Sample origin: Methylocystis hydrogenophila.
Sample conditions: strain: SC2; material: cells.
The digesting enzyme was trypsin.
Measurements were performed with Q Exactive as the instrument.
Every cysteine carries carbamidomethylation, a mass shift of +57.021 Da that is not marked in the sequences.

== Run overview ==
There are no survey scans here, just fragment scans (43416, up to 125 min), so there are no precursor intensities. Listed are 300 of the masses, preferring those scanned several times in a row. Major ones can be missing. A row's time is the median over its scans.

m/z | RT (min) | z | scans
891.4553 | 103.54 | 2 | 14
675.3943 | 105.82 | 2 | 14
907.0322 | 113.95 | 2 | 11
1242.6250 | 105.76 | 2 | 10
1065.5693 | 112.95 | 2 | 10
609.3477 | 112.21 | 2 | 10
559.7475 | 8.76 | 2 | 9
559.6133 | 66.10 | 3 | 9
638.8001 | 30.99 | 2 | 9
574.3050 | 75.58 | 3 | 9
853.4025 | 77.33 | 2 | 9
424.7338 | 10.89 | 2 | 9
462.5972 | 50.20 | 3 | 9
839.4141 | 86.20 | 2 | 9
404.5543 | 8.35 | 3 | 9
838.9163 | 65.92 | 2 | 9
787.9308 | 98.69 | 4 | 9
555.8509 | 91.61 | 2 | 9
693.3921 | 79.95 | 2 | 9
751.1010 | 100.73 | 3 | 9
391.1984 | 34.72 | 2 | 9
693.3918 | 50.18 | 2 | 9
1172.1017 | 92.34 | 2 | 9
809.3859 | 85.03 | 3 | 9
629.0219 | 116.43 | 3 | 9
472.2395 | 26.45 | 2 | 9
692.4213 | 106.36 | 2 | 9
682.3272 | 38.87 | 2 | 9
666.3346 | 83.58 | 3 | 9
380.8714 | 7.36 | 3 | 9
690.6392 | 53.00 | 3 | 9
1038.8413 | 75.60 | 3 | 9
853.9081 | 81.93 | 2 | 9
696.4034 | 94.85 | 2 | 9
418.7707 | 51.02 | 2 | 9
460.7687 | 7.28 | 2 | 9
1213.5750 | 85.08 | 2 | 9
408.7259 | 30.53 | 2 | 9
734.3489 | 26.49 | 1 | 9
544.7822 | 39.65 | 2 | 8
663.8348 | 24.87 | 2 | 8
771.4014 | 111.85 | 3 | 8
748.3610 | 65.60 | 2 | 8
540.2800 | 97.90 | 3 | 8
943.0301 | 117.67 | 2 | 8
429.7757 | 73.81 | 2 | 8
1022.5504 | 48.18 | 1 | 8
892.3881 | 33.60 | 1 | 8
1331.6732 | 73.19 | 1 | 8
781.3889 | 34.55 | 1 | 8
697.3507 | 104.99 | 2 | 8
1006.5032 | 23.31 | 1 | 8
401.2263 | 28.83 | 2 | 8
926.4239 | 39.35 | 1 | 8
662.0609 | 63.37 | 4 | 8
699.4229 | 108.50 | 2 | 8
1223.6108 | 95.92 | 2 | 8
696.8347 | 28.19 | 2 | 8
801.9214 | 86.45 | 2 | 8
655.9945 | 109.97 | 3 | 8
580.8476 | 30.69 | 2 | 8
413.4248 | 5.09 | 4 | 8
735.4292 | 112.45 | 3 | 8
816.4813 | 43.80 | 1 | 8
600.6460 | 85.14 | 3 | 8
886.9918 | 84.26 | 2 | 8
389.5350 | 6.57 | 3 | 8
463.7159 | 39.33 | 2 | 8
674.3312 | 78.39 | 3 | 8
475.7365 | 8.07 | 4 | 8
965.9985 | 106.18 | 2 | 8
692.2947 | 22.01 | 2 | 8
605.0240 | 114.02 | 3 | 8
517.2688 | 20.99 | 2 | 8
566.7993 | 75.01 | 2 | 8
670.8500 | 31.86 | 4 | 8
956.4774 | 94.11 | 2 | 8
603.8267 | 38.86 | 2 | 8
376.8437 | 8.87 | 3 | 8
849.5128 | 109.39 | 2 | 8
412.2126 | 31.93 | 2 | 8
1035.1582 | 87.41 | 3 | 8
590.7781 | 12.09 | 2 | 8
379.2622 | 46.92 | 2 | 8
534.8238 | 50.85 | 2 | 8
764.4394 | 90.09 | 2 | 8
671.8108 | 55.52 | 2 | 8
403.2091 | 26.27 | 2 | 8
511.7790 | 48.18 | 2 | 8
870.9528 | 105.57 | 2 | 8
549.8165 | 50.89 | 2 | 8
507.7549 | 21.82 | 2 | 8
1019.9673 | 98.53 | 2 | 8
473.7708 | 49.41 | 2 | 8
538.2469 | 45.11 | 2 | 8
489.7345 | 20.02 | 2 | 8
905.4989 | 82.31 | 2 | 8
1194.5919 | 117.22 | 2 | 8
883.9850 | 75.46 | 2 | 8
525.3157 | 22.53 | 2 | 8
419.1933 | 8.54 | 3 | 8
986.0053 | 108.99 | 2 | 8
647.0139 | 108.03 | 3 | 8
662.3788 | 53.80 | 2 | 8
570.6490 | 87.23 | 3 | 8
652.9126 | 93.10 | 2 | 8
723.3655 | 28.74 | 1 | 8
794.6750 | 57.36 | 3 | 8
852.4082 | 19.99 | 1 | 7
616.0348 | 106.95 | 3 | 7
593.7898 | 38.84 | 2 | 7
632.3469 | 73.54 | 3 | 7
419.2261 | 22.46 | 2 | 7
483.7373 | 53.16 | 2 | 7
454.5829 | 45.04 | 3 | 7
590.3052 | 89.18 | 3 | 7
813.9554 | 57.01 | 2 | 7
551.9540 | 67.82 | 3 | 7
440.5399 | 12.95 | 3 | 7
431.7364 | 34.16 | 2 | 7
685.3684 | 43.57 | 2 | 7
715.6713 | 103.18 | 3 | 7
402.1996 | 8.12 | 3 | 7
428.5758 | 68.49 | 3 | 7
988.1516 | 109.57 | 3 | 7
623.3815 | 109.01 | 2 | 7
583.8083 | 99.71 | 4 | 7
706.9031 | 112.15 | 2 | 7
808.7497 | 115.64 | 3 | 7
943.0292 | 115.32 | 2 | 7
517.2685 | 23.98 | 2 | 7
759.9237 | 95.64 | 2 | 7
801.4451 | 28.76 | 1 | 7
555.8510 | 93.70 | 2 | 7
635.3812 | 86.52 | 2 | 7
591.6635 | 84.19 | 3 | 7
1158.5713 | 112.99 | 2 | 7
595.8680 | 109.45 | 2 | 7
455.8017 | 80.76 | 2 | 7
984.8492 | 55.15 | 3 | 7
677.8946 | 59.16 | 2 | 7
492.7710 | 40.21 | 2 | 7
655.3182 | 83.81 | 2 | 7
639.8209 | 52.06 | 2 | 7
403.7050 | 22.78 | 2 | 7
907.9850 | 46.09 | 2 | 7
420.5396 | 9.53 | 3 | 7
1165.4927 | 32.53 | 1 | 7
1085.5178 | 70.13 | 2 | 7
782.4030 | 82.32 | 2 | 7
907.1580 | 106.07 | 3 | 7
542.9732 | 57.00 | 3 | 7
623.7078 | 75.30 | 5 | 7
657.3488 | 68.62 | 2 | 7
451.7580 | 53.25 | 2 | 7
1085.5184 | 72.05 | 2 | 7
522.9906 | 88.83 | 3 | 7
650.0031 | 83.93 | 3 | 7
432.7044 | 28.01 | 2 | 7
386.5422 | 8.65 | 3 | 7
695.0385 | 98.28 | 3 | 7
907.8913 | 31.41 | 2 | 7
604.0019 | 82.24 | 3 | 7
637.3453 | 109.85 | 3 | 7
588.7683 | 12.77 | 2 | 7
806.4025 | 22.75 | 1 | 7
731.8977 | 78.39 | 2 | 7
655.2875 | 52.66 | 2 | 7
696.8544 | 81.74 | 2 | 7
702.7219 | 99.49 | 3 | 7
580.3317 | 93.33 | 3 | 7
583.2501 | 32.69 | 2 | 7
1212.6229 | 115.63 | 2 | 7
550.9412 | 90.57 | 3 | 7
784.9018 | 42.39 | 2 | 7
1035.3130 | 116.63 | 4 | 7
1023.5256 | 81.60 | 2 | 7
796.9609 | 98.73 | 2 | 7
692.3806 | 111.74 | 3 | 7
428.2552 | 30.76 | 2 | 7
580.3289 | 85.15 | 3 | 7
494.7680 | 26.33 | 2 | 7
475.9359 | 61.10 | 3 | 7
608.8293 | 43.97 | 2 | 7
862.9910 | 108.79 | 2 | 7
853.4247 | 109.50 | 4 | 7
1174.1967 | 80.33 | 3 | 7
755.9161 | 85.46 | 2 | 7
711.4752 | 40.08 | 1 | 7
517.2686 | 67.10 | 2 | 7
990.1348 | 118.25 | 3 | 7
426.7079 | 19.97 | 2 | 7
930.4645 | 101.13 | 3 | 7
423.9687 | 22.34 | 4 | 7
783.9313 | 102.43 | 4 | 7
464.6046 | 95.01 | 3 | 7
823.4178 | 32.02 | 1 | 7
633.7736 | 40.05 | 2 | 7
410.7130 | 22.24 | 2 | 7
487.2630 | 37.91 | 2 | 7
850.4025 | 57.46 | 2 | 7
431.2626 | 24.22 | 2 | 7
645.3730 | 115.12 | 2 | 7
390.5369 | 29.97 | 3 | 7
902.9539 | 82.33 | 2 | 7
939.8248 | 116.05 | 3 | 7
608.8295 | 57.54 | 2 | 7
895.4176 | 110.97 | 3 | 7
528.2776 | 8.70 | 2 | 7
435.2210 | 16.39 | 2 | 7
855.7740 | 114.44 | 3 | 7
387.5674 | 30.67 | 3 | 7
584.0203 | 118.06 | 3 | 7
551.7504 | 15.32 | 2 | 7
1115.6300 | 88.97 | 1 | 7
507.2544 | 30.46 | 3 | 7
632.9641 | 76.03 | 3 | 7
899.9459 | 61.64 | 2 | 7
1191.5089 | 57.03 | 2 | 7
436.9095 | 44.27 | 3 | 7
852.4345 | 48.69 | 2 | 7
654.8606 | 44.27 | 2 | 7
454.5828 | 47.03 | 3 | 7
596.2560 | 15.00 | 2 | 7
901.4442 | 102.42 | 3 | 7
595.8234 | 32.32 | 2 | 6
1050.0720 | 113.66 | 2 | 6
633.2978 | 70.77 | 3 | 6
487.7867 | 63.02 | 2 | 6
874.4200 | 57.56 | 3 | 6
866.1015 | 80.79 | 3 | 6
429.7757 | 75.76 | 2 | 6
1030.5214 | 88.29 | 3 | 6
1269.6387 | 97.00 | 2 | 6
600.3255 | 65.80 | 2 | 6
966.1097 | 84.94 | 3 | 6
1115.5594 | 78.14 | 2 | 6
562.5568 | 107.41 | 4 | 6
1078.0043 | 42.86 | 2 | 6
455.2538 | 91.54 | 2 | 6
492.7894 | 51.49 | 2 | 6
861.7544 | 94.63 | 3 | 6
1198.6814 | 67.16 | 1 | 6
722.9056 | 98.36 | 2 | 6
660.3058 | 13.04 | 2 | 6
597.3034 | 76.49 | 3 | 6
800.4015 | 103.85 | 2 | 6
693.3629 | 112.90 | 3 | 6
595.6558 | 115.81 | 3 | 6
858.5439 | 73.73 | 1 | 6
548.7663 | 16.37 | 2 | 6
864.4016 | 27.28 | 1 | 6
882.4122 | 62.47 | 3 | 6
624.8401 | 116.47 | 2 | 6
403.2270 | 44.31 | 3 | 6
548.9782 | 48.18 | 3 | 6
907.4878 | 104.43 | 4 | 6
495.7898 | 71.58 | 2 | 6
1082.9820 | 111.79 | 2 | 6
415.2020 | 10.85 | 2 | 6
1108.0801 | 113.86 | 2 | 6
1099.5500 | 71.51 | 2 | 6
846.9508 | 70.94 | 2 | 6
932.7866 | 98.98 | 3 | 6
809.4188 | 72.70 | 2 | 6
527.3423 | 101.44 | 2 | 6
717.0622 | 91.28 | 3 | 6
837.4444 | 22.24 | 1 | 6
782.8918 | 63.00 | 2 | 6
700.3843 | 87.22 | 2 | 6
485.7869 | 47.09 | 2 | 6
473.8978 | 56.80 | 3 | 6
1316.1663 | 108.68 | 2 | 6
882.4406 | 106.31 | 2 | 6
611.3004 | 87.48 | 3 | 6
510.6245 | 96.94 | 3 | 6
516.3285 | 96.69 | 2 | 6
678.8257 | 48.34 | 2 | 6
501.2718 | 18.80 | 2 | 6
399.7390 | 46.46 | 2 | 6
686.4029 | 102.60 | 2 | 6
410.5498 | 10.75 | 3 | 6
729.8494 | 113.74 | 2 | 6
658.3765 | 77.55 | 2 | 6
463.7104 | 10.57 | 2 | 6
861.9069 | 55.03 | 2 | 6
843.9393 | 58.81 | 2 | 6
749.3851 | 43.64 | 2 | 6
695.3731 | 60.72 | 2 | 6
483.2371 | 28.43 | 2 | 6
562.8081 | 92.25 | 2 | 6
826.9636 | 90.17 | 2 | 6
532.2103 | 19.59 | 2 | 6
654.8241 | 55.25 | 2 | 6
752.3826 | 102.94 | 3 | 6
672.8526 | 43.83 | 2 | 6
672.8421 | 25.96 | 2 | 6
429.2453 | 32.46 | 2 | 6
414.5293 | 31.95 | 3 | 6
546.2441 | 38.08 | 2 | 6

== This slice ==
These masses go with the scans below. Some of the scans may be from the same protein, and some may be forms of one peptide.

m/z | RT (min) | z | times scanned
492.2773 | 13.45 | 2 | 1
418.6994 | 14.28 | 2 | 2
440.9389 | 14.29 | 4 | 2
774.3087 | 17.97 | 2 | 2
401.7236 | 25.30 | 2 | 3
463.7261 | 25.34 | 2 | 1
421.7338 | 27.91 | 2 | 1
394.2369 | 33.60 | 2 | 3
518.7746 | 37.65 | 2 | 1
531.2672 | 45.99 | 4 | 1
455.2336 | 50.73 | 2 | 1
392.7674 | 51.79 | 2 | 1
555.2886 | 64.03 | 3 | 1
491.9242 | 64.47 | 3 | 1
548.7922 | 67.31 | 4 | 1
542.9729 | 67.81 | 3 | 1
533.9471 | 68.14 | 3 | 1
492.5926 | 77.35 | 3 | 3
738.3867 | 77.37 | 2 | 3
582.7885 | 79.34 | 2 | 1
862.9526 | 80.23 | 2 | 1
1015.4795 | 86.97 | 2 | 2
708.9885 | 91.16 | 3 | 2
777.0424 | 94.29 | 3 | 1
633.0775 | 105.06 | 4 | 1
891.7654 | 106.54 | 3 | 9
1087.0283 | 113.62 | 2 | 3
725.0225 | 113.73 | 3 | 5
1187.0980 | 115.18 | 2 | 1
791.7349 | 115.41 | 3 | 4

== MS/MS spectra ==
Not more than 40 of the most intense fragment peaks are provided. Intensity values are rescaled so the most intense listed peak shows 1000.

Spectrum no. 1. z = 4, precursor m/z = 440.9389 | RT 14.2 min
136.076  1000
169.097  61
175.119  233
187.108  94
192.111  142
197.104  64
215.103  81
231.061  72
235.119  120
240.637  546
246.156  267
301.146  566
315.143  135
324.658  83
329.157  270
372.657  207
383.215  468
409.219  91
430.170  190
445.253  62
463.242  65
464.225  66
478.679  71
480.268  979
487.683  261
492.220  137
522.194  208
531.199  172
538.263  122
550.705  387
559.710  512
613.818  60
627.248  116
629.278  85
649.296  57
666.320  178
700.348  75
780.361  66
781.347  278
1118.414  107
First choice: GRDYHDDDSGYPHAR
Confidence: 99%
Fragment annotation:
136.076: imm(Y)
175.119: y1
192.111: y3 2+
197.104: b2-NH3
231.061: internal DD
235.119: internal PH
240.637: y4 2+
246.156: y2
315.143: b5 2+
329.157: b3
372.657: b6 2+
383.215: y3
430.170: b7 2+
463.242: y4-NH3
464.225: a4
478.679: b8-H2O 2+
480.268: y4
487.683: b8 2+
492.220: b4
522.194: b9-H2O 2+
531.199: b9 2+
550.705: b10-H2O 2+
559.710: b10 2+
629.278: b5
700.348: y6
1118.414: b10

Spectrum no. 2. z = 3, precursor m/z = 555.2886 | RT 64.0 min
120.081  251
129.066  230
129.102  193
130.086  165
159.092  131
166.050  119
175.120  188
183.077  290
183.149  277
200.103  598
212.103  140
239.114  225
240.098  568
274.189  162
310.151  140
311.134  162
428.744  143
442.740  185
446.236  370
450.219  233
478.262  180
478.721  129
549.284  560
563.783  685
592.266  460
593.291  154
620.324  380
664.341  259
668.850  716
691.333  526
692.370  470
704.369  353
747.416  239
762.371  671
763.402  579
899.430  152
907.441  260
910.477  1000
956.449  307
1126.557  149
First choice: QQAPLGLGHAVWCAR
Confidence: 99%
Fragment annotation:
159.092: imm(W)
175.120: y1
200.103: internal QA
239.114: b2-H2O
240.098: b2-NH3
310.151: b3-H2O
311.134: b3-NH3
442.740: b9-H2O 2+
446.236: y12 3+
450.219: y7 2+
478.262: b10-H2O 2+
549.284: prec-H2O 3+
563.783: y10 2+
592.266: y4
620.324: y11 2+
668.850: y12 2+
691.333: y5
704.369: y13 2+
747.416: b8-H2O
762.371: y6
899.430: y7
956.449: y8
1126.557: y10

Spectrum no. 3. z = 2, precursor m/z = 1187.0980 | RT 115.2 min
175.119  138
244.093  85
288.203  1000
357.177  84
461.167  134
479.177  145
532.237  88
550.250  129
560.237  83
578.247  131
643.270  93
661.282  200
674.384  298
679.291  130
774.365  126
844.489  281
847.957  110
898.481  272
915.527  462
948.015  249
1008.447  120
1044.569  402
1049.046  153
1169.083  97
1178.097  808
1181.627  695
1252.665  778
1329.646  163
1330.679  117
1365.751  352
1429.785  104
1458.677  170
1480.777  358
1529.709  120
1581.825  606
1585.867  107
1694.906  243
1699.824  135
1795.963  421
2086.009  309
First choice: EFSDVTLTDIAHEAGISLADLR
Confidence: 99%
Fragment annotation:
175.119: y1
288.203: y2
461.167: b4-H2O
479.177: b4
550.250: a5
560.237: b5-H2O
578.247: b5
661.282: b6-H2O
674.384: y6
679.291: b6
774.365: b7-H2O
844.489: y8
847.957: y16 2+
898.481: y17 2+
915.527: y9
948.015: y18 2+
1008.447: b9
1044.569: y10
1049.046: y20 2+
1178.097: prec-H2O 2+
1181.627: y11
1252.665: y12
1365.751: y13
1458.677: b13
1480.777: y14
1529.709: b14
1581.825: y15
1694.906: y16
1699.824: b16
1795.963: y17
2086.009: b20

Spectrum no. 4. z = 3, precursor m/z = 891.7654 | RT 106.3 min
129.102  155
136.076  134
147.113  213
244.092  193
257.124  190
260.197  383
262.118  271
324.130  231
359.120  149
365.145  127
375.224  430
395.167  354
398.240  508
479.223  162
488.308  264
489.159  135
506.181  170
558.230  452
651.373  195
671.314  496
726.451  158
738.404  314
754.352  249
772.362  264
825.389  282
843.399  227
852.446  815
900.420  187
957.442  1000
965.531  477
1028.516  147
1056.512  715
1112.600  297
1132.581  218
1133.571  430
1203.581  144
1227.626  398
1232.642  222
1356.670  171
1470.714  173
First choice: not identified

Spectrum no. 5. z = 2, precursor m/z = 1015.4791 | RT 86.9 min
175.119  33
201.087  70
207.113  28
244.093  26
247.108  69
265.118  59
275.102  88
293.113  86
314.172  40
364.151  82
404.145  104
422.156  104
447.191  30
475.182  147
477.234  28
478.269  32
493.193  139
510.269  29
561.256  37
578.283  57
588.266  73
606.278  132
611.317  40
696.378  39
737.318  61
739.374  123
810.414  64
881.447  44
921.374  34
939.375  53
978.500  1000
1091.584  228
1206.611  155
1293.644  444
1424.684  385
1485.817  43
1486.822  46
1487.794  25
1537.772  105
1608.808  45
First choice: EYEALMSDLPAAGATSFTR
Confidence: 99%
Fragment annotation:
175.119: y1
201.087: internal EA
265.118: a2
275.102: b2-H2O
293.113: b2
314.172: internal EAL
364.151: internal YEA
404.145: b3-H2O
422.156: b3
447.191: internal LMSD
475.182: b4-H2O
477.234: internal YEAL
493.193: b4
510.269: y4
578.283: a5
588.266: b5-H2O
606.278: b5
611.317: y5
737.318: b6
739.374: y7
810.414: y8
881.447: y9
921.374: b8-H2O
939.375: b8
978.500: y10
1091.584: y11
1206.611: y12
1293.644: y13
1424.684: y14
1537.772: y15
1608.808: y16

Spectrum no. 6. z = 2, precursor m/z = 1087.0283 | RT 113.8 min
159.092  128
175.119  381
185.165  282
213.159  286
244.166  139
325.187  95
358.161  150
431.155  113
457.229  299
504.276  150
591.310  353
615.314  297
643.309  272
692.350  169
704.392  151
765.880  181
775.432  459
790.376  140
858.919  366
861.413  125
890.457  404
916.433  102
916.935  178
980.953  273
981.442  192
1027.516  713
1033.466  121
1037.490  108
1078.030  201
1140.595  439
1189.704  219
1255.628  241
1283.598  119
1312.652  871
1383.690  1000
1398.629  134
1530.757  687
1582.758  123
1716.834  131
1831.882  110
First choice: VLEDWFAGDIHDALSTLDR
Confidence: 99%
Fragment annotation:
159.092: imm(W)
175.119: y1
185.165: a2
213.159: b2
358.161: internal LED
431.155: internal EDW
457.229: b4
504.276: y4
591.310: y5
615.314: a5
643.309: b5
692.350: y13 2+
704.392: y6
765.880: y14 2+
775.432: y7
790.376: b6
858.919: y15 2+
861.413: b7
890.457: y8
916.433: y16 2+
916.935: y16 2+ M+1
980.953: y17 2+
1027.516: y9
1033.466: b9
1037.490: y18 2+
1078.030: prec-H2O 2+
1140.595: y10
1255.628: y11
1283.598: b11
1312.652: y12
1383.690: y13
1398.629: b12
1530.757: y14
1582.758: b14
1716.834: y15

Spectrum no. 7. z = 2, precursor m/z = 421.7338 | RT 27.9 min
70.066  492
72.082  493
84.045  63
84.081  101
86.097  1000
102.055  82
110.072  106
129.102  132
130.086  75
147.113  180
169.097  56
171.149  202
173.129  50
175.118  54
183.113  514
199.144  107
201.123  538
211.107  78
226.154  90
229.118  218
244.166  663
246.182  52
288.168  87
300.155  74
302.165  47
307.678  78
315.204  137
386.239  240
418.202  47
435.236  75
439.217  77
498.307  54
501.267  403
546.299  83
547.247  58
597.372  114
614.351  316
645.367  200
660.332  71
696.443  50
First choice: EVLDAAPK
Confidence: 99%
Fragment annotation:
70.066: imm(P)
72.082: imm(V)
84.045: imm(E-H2O)
84.081: imm(K-NH3)
86.097: imm(L/I)
102.055: a1
129.102: y1-H2O
130.086: y1-NH3
147.113: y1
169.097: internal AP
201.123: a2
211.107: b2-H2O
226.154: y2-H2O
229.118: b2
244.166: y2
300.155: internal LDA
307.678: y6 2+
315.204: y3
386.239: y4
439.217: b4-H2O
501.267: y5
614.351: y6

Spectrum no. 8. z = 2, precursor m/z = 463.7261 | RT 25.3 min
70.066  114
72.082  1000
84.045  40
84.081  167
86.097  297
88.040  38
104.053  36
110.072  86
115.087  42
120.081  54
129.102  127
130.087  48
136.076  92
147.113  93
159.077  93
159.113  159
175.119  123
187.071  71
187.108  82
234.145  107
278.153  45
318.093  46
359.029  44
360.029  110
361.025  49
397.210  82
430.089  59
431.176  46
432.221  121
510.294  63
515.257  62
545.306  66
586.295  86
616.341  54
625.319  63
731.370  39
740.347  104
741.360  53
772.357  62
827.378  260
First choice: VSDDLYSK
Confidence: 99%
Fragment annotation:
72.082: imm(V)
84.081: imm(K-NH3)
86.097: imm(L/I)
88.040: imm(D)
129.102: y1-H2O
130.087: y1-NH3
136.076: imm(Y)
147.113: y1
159.113: a2
187.108: b2
234.145: y2
318.093: internal SDD
397.210: y3
431.176: internal SDDL
510.294: y4
625.319: y5
740.347: y6
827.378: y7

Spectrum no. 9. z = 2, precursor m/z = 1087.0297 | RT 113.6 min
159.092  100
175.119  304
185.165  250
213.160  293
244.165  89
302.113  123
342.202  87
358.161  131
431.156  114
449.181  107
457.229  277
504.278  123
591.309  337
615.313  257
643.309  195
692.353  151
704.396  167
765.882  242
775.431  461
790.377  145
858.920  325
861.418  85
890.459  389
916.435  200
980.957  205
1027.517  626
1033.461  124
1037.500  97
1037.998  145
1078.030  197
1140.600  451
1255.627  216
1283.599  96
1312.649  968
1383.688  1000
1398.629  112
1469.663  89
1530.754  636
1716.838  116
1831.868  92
Same precursor as scan 6 and at about the same time. Recurring here: scan 6's y13 2+, y14, y14 2+, y15, y15 2+, y16 2+, y17 2+ and y18 2+.
First choice: VLEDWFAGDIHDALSTLDR
Confidence: 99%
Fragment annotation:
159.092: imm(W)
175.119: y1
185.165: a2
213.160: b2
302.113: internal DW
342.202: b3
358.161: internal LED
431.156: internal EDW
449.181: internal DWF
457.229: b4
504.278: y4
591.309: y5
615.313: a5
643.309: b5
692.353: y13 2+
704.396: y6
765.882: y14 2+
775.431: y7
790.377: b6
858.920: y15 2+
861.418: b7
890.459: y8
916.435: y16 2+
980.957: y17 2+
1027.517: y9
1033.461: b9
1037.500: y18 2+
1037.998: y18 2+ M+1
1078.030: prec-H2O 2+
1140.600: y10
1255.627: y11
1283.599: b11
1312.649: y12
1383.688: y13
1398.629: b12
1469.663: b13
1530.754: y14
1716.838: y15
1831.868: y16

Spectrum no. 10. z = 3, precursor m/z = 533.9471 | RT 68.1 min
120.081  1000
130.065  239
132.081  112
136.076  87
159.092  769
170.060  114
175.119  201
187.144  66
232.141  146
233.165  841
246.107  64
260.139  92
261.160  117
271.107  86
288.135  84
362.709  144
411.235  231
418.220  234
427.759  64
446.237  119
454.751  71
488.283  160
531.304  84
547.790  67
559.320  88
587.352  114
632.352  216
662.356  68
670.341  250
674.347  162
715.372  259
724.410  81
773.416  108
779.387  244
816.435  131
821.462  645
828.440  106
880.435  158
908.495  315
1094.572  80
First choice: FISGTWSPHVALER
Confidence: 99%
Fragment annotation:
120.081: imm(F)
159.092: imm(W)
175.119: y1
233.165: a2
246.107: internal SGT
261.160: b2
362.709: y6 2+
411.235: y7 2+
446.237: y8-NH3 2+
454.751: y8 2+
488.283: y4
547.790: y9 2+
587.352: y5
670.341: y12 2+
724.410: y6
821.462: y7
908.495: y8
1094.572: y9
Probably co-isolated: WTM[+15.9949]TIWGR/2 at m/z 533.76, with y2 232.141, b2 288.135, y3 418.220, y4 531.304, y5 632.352, y6 779.387, y7 880.435

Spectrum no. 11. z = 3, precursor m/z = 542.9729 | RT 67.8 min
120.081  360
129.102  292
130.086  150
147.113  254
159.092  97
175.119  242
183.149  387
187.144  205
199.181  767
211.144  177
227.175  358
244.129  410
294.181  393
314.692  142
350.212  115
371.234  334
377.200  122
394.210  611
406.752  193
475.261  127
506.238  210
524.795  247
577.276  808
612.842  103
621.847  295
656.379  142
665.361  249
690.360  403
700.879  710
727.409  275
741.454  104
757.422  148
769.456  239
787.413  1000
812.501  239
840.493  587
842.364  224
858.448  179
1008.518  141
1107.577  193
First choice: KREELLAPLAEAMR
Confidence: 99%
Fragment annotation:
175.119: y1
377.200: y3
394.210: y7 2+
506.238: y4
577.276: y5
656.379: b5
690.360: y6
769.456: b6
787.413: y7
812.501: a7
840.493: b7
858.448: y8

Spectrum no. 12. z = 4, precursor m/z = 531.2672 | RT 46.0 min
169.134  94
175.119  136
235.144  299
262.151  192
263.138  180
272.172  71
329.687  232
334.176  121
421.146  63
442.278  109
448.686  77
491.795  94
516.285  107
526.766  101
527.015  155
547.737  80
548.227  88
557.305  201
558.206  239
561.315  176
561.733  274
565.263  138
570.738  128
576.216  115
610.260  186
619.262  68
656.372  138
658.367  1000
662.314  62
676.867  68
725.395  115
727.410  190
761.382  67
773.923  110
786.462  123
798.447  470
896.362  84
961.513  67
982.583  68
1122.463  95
First choice: not identified
Part of the spectrum fits: VYAAVDAVPR/2 at m/z 530.79, with y1 175.119, b2 263.138, y2 272.172, b3 334.176, y4 442.278, y5 557.305, y6 656.372, y7 727.410, y8 798.447, y9 961.513

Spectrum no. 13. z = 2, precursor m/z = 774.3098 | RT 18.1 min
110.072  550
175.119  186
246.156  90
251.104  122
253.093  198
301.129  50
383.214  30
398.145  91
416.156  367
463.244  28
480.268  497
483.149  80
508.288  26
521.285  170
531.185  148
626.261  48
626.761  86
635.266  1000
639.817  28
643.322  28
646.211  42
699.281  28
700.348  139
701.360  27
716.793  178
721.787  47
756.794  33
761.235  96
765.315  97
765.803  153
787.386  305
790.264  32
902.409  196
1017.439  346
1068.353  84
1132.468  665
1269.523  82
Against scan 1, this peptide measures about 213.12 Da lighter. Shared peaks include scan 1's y1, y2, y3, y4 and y6. Moved by the same mass: that scan's b5 to 416.156 (b3 here).
First choice: DYHDDDSGYPHAR
Confidence: 99%
Fragment annotation:
110.072: imm(H)
175.119: y1
246.156: y2
251.104: a2
253.093: internal HD
301.129: internal YH
383.214: y3
398.145: b3-H2O
416.156: b3
463.244: y4-NH3
480.268: y4
483.149: internal HDDD
531.185: b4
626.261: y11-H2O 2+
635.266: y11 2+
643.322: y5
646.211: b5
700.348: y6
716.793: y12 2+
761.235: b6
765.315: prec-H2O 2+
765.803: prec-NH3 2+
787.386: y7
902.409: y8
1017.439: y9
1068.353: b9
1132.468: y10
1269.523: y11

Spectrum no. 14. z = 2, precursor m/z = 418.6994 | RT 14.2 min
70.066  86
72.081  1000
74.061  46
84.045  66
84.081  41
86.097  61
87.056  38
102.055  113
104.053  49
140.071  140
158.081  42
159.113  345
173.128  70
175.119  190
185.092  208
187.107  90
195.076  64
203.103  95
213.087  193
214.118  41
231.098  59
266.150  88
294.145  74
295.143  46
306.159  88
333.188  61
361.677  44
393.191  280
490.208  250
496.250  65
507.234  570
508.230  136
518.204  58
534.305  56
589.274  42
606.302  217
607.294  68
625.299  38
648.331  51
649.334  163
First choice: ETVNSMR
Confidence: 90%
Fragment annotation:
72.081: imm(V)
74.061: imm(T)
84.045: imm(E-H2O)
87.056: imm(N)
102.055: a1
104.053: imm(M)
175.119: y1
203.103: a2
213.087: b2-H2O
214.118: internal VN
231.098: b2
295.143: y5-NH3 2+
306.159: y2
393.191: y3
490.208: y4-NH3
507.234: y4
589.274: y5-NH3
606.302: y5

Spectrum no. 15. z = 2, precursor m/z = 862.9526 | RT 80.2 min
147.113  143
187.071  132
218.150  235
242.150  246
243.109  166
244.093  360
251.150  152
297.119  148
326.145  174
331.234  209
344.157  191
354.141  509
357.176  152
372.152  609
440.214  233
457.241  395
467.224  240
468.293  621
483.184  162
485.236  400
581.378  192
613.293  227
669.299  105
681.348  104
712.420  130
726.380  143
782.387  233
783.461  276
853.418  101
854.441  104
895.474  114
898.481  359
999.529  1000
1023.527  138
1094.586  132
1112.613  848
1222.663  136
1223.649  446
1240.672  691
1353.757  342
First choice: GAGGEIQLTDAMIHLAK
Confidence: 99%
Fragment annotation:
147.113: y1
187.071: internal GE
218.150: y2
242.150: internal IQ
243.109: b4
244.093: internal GGE
251.150: internal IH
331.234: y3
344.157: a5
354.141: b5-H2O
357.176: internal GGEI
372.152: b5
457.241: a6
467.224: b6-H2O
468.293: y4
485.236: b6
581.378: y5
613.293: b7
712.420: y6
726.380: b8
783.461: y7
854.441: prec-NH3 2+
898.481: y8
999.529: y9
1112.613: y10
1222.663: y11-H2O
1223.649: y11-NH3
1240.672: y11
1353.757: y12

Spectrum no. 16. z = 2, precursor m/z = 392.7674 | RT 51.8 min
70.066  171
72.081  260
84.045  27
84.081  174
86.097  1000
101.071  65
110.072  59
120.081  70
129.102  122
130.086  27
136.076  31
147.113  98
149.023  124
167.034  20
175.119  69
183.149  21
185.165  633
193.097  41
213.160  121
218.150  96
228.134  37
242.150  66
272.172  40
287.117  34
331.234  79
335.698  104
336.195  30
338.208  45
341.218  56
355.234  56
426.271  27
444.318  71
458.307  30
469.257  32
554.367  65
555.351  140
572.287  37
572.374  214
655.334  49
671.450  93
First choice: LVQLLAK
Confidence: 99%
Fragment annotation:
72.081: imm(V)
84.045: imm(Q-NH3)
84.081: imm(K-NH3)
86.097: imm(L/I)
101.071: imm(Q)
129.102: y1-H2O
130.086: y1-NH3
147.113: y1
185.165: a2
213.160: b2
218.150: y2
228.134: internal VQ
242.150: internal QL
331.234: y3
341.218: b3
355.234: internal QLL
426.271: internal QLLA
444.318: y4
555.351: y5-NH3
572.374: y5
671.450: y6

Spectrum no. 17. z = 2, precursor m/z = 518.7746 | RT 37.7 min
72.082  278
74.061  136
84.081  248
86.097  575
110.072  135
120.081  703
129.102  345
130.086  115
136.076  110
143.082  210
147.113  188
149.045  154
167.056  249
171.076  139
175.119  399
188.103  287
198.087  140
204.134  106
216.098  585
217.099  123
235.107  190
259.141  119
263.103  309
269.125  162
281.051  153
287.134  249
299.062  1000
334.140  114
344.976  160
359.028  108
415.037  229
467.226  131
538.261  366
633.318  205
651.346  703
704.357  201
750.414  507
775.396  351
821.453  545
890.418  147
First choice: NTAVLAYER
Confidence: 99%
Fragment annotation:
72.082: imm(V)
74.061: imm(T)
86.097: imm(L/I)
136.076: imm(Y)
175.119: y1
188.103: a2
198.087: b2-H2O
216.098: b2
217.099: b2 M+1
235.107: internal AY
259.141: a3
269.125: b3-H2O
287.134: b3
467.226: y3
538.261: y4
651.346: y5
750.414: y6
821.453: y7

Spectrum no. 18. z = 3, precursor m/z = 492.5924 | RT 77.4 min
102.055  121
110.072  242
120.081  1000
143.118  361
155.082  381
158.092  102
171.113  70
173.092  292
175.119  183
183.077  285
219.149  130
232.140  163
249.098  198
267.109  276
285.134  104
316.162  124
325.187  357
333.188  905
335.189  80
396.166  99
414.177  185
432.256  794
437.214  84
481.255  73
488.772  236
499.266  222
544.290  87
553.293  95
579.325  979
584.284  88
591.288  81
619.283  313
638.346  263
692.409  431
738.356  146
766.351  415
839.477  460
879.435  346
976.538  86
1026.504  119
First choice: EAGIEHFIFVTGR
Confidence: 99%
Fragment annotation:
102.055: a1
110.072: imm(H)
120.081: imm(F)
143.118: internal GI-CO
158.092: y1-NH3
171.113: internal GI
173.092: a2
175.119: y1
183.077: b2-H2O
232.140: y2
249.098: internal EH-H2O
267.109: internal EH
285.134: internal HF
316.162: y3-NH3
333.188: y3
396.166: internal EHF-H2O
414.177: internal EHF
432.256: y4
437.214: internal GIEH
488.772: y8 2+
544.290: y9-H2O 2+
553.293: y9 2+
579.325: y5
619.283: b6-H2O
638.346: y11 2+
692.409: y6
766.351: b7-H2O
839.477: y7
879.435: b8-H2O
976.538: y8
1026.504: b9-H2O

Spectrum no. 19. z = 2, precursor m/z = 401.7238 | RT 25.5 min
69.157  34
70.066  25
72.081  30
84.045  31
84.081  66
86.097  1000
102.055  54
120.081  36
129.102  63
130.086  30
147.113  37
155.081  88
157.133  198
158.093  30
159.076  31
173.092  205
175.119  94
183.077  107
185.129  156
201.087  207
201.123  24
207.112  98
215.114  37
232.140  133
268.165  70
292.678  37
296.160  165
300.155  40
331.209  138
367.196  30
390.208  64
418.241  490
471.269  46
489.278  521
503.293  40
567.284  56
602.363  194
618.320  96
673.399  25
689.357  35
First choice: EALASVGR
Confidence: 99%
Fragment annotation:
72.081: imm(V)
84.045: imm(E-H2O)
86.097: imm(L/I)
102.055: a1
157.133: internal AL-CO
158.093: y1-NH3
159.076: internal AS
173.092: a2
175.119: y1
183.077: b2-H2O
185.129: internal AL
201.087: b2
215.114: y2-NH3
232.140: y2
292.678: y6-H2O 2+
296.160: b3-H2O
331.209: y3
367.196: b4-H2O
418.241: y4
471.269: y5-H2O
489.278: y5
602.363: y6
673.399: y7

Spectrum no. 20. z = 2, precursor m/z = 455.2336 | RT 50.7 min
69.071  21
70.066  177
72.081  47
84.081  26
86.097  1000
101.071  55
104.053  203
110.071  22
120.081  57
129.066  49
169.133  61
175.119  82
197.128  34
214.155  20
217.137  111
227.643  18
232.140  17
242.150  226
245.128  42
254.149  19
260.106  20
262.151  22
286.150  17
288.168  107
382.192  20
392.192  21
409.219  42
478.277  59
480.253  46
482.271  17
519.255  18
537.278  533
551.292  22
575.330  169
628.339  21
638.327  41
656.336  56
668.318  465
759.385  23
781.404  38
First choice: GAIMGAFSR
Confidence: 99%
Fragment annotation:
86.097: imm(L/I)
101.071: a2
104.053: imm(M)
120.081: imm(F)
129.066: b2
175.119: y1
214.155: a3
242.150: b3
245.128: y2-NH3
260.106: internal MGA
262.151: y2
392.192: y3-NH3
409.219: y3
480.253: y4
537.278: y5
668.318: y6
781.404: y7

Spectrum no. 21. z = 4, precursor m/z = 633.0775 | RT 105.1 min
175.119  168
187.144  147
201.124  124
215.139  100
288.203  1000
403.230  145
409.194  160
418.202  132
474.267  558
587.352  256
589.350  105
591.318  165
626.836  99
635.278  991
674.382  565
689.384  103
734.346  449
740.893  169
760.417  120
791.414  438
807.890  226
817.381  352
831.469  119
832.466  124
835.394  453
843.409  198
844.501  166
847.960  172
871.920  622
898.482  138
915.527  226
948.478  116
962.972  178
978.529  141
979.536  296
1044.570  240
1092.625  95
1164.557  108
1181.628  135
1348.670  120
Against scan 3, this peptide measures about 156.10 Da heavier. Recurring here: that scan's y1, y2, y6, y9, y10, y11, y16 2+ and y17 2+. Moved by the same mass: scan 3's b4 to 635.278 (b5 here), b5 to 734.346 (b6 here), b6 to 835.394 (b7 here), b9 to 1164.557 (b10 here).
First choice: REFSDVTLTDIAHEAGISLADLR
Confidence: 99%
Fragment annotation:
175.119: y1
187.144: internal TL-CO
201.124: internal VT
215.139: internal TL
288.203: y2
403.230: y3
409.194: b7-H2O 2+
418.202: b7 2+
474.267: y4
587.352: y5
591.318: y11 2+
626.836: y12 2+
635.278: b5
674.382: y6
734.346: b6
740.893: y14 2+
791.414: y15 2+
807.890: b14 2+
817.381: b7-H2O
835.394: b7
843.409: b15 2+
847.960: y16 2+
871.920: b16 2+
898.482: y17 2+
915.527: y9
948.478: b8
962.972: b18-H2O 2+
1044.570: y10
1164.557: b10
1181.628: y11
1348.670: b12

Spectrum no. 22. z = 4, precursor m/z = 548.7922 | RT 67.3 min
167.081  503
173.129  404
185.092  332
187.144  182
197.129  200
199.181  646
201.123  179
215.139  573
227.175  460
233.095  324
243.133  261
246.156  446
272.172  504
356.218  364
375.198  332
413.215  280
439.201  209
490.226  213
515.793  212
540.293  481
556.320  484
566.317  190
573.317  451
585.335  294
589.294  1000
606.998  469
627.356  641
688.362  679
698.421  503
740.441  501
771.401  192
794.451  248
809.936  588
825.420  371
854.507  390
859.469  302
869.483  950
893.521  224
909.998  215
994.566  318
First choice: EMLTVVDRPVVQHVVDEAR
Confidence: 99%
Fragment annotation:
233.095: a2
246.156: y2
375.198: y3
413.215: y7 2+
490.226: y4
540.293: y14 3+
573.317: y15 3+
589.294: y5
606.998: y16 3+
688.362: y6
809.936: y14 2+
825.420: y7
859.469: y15 2+
909.998: y16 2+
Probably co-isolated: ILELAGNIPR/2 at m/z 548.33, with b2 227.175, y2 272.172, b3 356.218, y5 556.320, y6 627.356, y7 740.441, y8 869.483

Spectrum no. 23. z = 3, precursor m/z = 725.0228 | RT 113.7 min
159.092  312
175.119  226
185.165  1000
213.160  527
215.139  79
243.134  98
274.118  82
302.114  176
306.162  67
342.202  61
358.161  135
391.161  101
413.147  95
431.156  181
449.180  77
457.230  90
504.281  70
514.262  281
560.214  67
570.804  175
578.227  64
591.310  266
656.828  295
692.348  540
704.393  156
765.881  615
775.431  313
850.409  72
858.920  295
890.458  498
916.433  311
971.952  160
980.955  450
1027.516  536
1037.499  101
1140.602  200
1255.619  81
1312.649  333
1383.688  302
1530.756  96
Same neutral mass as scan 9, in a different charge state and at about the same time. Recurring here: scan 9's y13, y13 2+, y14, y14 2+, y15 2+, y16 2+, y17 2+ and y18 2+.
First choice: VLEDWFAGDIHDALSTLDR
Confidence: 99%
Fragment annotation:
159.092: imm(W)
175.119: y1
185.165: a2
213.160: b2
215.139: internal TL
243.134: internal LE
274.118: internal DW-CO
302.114: internal DW
342.202: b3
358.161: internal LED
391.161: internal FAGD
413.147: internal EDW-H2O
431.156: internal EDW
449.180: internal DWF
457.230: b4
504.281: y4
514.262: y9 2+
570.804: y10 2+
578.227: internal EDWF
591.310: y5
656.828: y12 2+
692.348: y13 2+
704.393: y6
765.881: y14 2+
775.431: y7
850.409: y15-NH3 2+
858.920: y15 2+
890.458: y8
916.433: y16 2+
971.952: y17-H2O 2+
980.955: y17 2+
1027.516: y9
1037.499: y18 2+
1140.602: y10
1255.619: y11
1312.649: y12
1383.688: y13
1530.756: y14

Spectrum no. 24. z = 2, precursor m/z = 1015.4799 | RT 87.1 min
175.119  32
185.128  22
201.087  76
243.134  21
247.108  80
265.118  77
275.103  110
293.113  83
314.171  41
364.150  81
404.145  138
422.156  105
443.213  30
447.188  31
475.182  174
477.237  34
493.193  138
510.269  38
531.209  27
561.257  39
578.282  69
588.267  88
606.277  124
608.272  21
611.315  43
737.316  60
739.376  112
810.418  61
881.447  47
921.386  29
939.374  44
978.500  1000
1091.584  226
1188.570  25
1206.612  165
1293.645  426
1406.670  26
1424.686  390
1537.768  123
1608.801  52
The same precursor as scan 5 and at about the same time. The peaks in common include scan 5's y9, y10, y11, y12, y13, y14, y15 and y16.
First choice: EYEALMSDLPAAGATSFTR
Confidence: 99%
Fragment annotation:
175.119: y1
185.128: internal AL
201.087: internal EA
265.118: a2
275.103: b2-H2O
293.113: b2
314.171: internal EAL
364.150: internal YEA
404.145: b3-H2O
422.156: b3
447.188: internal LMSD
475.182: b4-H2O
477.237: internal YEAL
493.193: b4
510.269: y4
578.282: a5
588.267: b5-H2O
606.277: b5
611.315: y5
737.316: b6
739.376: y7
810.418: y8
881.447: y9
939.374: b8
978.500: y10
1091.584: y11
1206.612: y12
1293.645: y13
1406.670: y14-H2O
1424.686: y14
1537.768: y15
1608.801: y16

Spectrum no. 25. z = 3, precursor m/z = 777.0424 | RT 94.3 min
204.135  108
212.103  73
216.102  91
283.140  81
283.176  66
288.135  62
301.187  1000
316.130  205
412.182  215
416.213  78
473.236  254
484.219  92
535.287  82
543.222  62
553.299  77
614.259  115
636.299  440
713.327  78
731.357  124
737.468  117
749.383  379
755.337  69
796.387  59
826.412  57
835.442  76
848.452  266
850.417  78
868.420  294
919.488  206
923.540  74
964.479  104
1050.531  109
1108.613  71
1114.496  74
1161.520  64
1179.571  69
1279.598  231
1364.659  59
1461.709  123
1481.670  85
First choice: none found

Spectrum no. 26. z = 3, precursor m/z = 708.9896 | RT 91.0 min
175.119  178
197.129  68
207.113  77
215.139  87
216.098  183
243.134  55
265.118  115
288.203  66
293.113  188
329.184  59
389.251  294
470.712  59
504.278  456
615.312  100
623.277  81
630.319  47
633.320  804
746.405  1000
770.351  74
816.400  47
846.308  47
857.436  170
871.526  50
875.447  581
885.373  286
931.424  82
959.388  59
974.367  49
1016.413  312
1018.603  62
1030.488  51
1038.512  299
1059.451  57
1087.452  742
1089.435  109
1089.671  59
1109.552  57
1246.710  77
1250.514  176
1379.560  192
First choice: GAIEDHFDMAYELEDTLR
Confidence: 99%
Fragment annotation:
175.119: y1
197.129: internal TL-H2O
215.139: internal TL
243.134: internal IE
265.118: internal YE-CO
288.203: y2
293.113: internal YE
389.251: y3
504.278: y4
615.312: y5-H2O
623.277: b6
633.320: y5
746.405: y6
770.351: b7
857.436: y7-H2O
875.447: y7
885.373: b8
1016.413: b9
1038.512: y8
1059.451: a10
1087.452: b10
1109.552: y9
1250.514: b11
1379.560: b12

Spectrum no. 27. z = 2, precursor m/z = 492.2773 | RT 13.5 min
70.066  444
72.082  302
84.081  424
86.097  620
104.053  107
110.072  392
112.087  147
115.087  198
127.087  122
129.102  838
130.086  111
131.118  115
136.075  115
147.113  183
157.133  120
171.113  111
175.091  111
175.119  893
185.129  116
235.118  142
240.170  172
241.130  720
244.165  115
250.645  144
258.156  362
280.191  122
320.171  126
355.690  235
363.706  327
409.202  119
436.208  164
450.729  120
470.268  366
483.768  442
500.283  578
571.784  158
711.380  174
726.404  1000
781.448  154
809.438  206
First choice: TRPFHAVR
Confidence: 85%
Fragment annotation:
70.066: imm(P)
72.082: imm(V)
110.072: imm(H)
112.087: imm(R-NH3)
171.113: internal AV
175.119: y1
241.130: b2-NH3
258.156: b2
320.171: b5 2+
355.690: b6 2+
363.706: y6 2+
483.768: prec-NH3 2+
726.404: y6
781.448: a7
809.438: b7

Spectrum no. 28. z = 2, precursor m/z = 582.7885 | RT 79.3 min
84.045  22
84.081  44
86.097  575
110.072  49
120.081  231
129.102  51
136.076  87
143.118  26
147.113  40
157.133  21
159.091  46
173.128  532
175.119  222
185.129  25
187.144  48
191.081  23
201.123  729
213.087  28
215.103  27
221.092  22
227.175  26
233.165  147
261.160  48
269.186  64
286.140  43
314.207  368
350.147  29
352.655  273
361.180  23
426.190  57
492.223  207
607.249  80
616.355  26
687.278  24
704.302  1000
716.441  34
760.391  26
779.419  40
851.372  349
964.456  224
First choice: SLLFPDMADR
Confidence: 50%
Next best: SILFPDMADR, probability 50%
These differ only by I and L, which have the same mass.
Fragment annotation under the best match:
86.097: imm(L/I)
120.081: imm(F)
173.128: a2
175.119: y1
201.123: b2
213.087: internal PD
227.175: internal LL
233.165: internal LF-CO
261.160: internal LF
314.207: b3
352.655: y6 2+
361.180: y3
426.190: y7 2+
492.223: y4
607.249: y5
687.278: y6-NH3
704.302: y6
851.372: y7
964.456: y8

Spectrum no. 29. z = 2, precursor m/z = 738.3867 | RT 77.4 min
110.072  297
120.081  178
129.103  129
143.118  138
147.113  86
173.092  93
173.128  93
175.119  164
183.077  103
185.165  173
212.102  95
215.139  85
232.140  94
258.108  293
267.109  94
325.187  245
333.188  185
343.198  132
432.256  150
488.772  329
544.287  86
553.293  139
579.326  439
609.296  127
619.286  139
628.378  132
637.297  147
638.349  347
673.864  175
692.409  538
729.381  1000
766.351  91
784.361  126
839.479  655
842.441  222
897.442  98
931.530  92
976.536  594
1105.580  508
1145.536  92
The same neutral mass as scan 18, at another charge and at about the same time. Recurring here: that scan's y4, y5, y6, y7, y8, y8 2+, y9 2+ and y11 2+.
First choice: EAGIEHFIFVTGR
Confidence: 99%
Fragment annotation:
110.072: imm(H)
120.081: imm(F)
173.092: a2
175.119: y1
183.077: b2-H2O
232.140: y2
258.108: b3
267.109: internal EH
333.188: y3
432.256: y4
488.772: y8 2+
544.287: y9-H2O 2+
553.293: y9 2+
579.326: y5
609.296: a6
619.286: b6-H2O
637.297: b6
638.349: y11 2+
673.864: y12 2+
692.409: y6
729.381: prec-H2O 2+
766.351: b7-H2O
784.361: b7
839.479: y7
897.442: b8
976.536: y8
1105.580: y9

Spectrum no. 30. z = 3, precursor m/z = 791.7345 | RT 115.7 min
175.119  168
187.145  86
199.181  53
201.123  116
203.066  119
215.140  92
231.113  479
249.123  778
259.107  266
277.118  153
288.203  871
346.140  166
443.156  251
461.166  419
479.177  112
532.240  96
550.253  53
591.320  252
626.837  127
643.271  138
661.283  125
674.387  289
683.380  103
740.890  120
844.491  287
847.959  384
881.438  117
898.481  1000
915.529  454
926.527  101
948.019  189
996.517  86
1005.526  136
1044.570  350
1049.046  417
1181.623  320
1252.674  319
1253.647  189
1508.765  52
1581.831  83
The same neutral mass as scan 3, at another charge. Shared peaks include scan 3's y10, y11, y12, y15, y16 2+, y17 2+, y18 2+ and y20 2+.
First choice: EFSDVTLTDIAHEAGISLADLR
Confidence: 99%
Fragment annotation:
175.119: y1
187.145: internal TL-CO
201.123: internal VT
203.066: internal SD
215.140: internal TL
249.123: a2
259.107: b2-H2O
277.118: b2
288.203: y2
346.140: b3-H2O
461.166: b4-H2O
479.177: b4
591.320: y11 2+
626.837: y12 2+
661.283: b6-H2O
674.387: y6
683.380: y13 2+
740.890: y14 2+
844.491: y8
847.959: y16 2+
898.481: y17 2+
915.529: y9
948.019: y18 2+
996.517: y19-H2O 2+
1005.526: y19 2+
1044.570: y10
1049.046: y20 2+
1181.623: y11
1252.674: y12
1581.831: y15

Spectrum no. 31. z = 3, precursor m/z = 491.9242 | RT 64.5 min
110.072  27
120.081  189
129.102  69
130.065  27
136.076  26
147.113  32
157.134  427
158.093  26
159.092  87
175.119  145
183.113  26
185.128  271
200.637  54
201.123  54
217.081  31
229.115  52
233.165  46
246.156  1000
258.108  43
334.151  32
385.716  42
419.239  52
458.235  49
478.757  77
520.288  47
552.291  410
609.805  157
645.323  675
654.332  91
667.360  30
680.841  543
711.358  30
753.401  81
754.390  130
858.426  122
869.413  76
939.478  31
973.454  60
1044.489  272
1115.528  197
First choice: LAADFWVGRPDAR
Confidence: 99%
Fragment annotation:
120.081: imm(F)
157.134: a2
158.093: y1-NH3
159.092: imm(W)
175.119: y1
185.128: b2
246.156: y2
258.108: internal AAD
385.716: y7 2+
458.235: y4
478.757: y8 2+
552.291: y9 2+
609.805: y10 2+
645.323: y11 2+
654.332: y6-NH3
680.841: y12 2+
753.401: y7-NH3
939.478: y8-NH3

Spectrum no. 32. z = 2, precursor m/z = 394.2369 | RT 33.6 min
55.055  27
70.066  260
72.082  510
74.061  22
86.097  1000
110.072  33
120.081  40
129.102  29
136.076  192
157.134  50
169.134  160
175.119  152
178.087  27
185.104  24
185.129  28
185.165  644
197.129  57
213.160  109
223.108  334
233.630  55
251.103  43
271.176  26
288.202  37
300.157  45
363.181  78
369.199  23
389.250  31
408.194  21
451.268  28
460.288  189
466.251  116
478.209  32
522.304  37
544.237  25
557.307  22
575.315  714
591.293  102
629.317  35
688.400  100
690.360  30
First choice: VIDATLR
Confidence: 99%
Fragment annotation:
72.082: imm(V)
74.061: imm(T)
86.097: imm(L/I)
175.119: y1
185.165: a2
213.160: b2
271.176: y2-NH3
288.202: y2
300.157: internal IDA
389.250: y3
460.288: y4
557.307: y5-H2O
575.315: y5
688.400: y6

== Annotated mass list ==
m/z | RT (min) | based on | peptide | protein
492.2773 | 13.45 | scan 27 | TRPFHAVR | galU
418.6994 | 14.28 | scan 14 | ETVNSMR | TetR family transcriptional regulator (A0ABX6EDA6)
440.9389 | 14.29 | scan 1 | GRDYHDDDSGYPHAR | TetR family transcriptional regulator (A0ABX6EDA6)
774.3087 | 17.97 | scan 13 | DYHDDDSGYPHAR | TetR family transcriptional regulator (A0ABX6EDA6)
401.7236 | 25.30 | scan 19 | EALASVGR | TetR family transcriptional regulator (A0ABX6EDA6)
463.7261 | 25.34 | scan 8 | VSDDLYSK | P-loop NTPase (A0A3G8MD42)
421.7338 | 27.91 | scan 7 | EVLDAAPK | a variant or close relative of TetR family transcriptional regulator (A0ABX6EDA6)
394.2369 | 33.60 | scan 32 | VIDATLR | TetR family transcriptional regulator (A0ABX6EDA6)
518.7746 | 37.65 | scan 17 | NTAVLAYER | PLP-dependent aminotransferase family protein (A0ABX6EFA4)
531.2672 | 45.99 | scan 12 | not assigned | -
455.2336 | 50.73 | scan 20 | GAIMGAFSR | TetR family transcriptional regulator (A0ABX6EDA6)
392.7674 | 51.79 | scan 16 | LVQLLAK | recR
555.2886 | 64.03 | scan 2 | QQAPLGLGHAVWCAR | galU
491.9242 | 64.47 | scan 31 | LAADFWVGRPDAR | PLP-dependent aminotransferase family protein (A0ABX6EFA4)
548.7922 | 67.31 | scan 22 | EMLTVVDRPVVQHVVDEAR | galU
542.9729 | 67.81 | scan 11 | KREELLAPLAEAMR | recR
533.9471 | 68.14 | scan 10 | FISGTWSPHVALER | Aminotransferase class I/II-fold pyridoxal phosphate-dependent enzyme (A0A3G8MAV5)
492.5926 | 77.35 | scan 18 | EAGIEHFIFVTGR | galU
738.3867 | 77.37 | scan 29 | EAGIEHFIFVTGR | galU
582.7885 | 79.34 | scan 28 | SLLFPDMADR (I or L uncertain) | P-loop NTPase (A0A3G8MD42)
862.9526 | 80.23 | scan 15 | GAGGEIQLTDAMIHLAK | galU
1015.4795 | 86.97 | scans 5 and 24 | EYEALMSDLPAAGATSFTR | galU
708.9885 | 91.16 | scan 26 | GAIEDHFDMAYELEDTLR | galU
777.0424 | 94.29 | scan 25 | not assigned | -
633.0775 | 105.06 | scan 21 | REFSDVTLTDIAHEAGISLADLR | TetR family transcriptional regulator (A0ABX6EDA6)
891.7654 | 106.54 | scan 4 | not assigned | -
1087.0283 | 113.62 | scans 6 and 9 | VLEDWFAGDIHDALSTLDR | TetR family transcriptional regulator (A0ABX6EDA6)
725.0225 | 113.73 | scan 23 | VLEDWFAGDIHDALSTLDR | TetR family transcriptional regulator (A0ABX6EDA6)
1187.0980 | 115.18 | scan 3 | EFSDVTLTDIAHEAGISLADLR | TetR family transcriptional regulator (A0ABX6EDA6)
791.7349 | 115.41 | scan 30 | EFSDVTLTDIAHEAGISLADLR | TetR family transcriptional regulator (A0ABX6EDA6)

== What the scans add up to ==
- Scans 1, 3, 6, 7, 9, 13, 14, 19, 20, 21, 23, 30 and 32: 10 peptides of TetR family transcriptional regulator (F7D13_00850, A0ABX6EDA6, Methylocystis rosea) or of its close relatives.
- Scans 2, 5, 15, 18, 22, 24, 26, 27 and 29: 7 peptides of UTP--glucose-1-phosphate uridylyltransferase (galU, A0ABX6EMT8, Methylocystis rosea). These scans cover residues 29-60, 63-80, 87-120 and 229-253 of its 294 residues.
- Scans 8 and 28: 2 peptides of P-loop NTPase (EHO51_19670, A0A3G8MD42, Methylocystis rosea). These scans cover residues 174-191 of its 228 residues.
- Scans 11 and 16: 2 peptides of Recombination protein RecR (recR, A0A3G8M5E9, Methylocystis rosea). These scans cover residues 13-19 and 38-51 of its 201 residues.
- Scans 17 and 31: 2 peptides of PLP-dependent aminotransferase family protein (F7D13_03250, A0ABX6EFA4, Methylocystis rosea). These scans cover residues 70-78 and 143-155 of its 507 residues.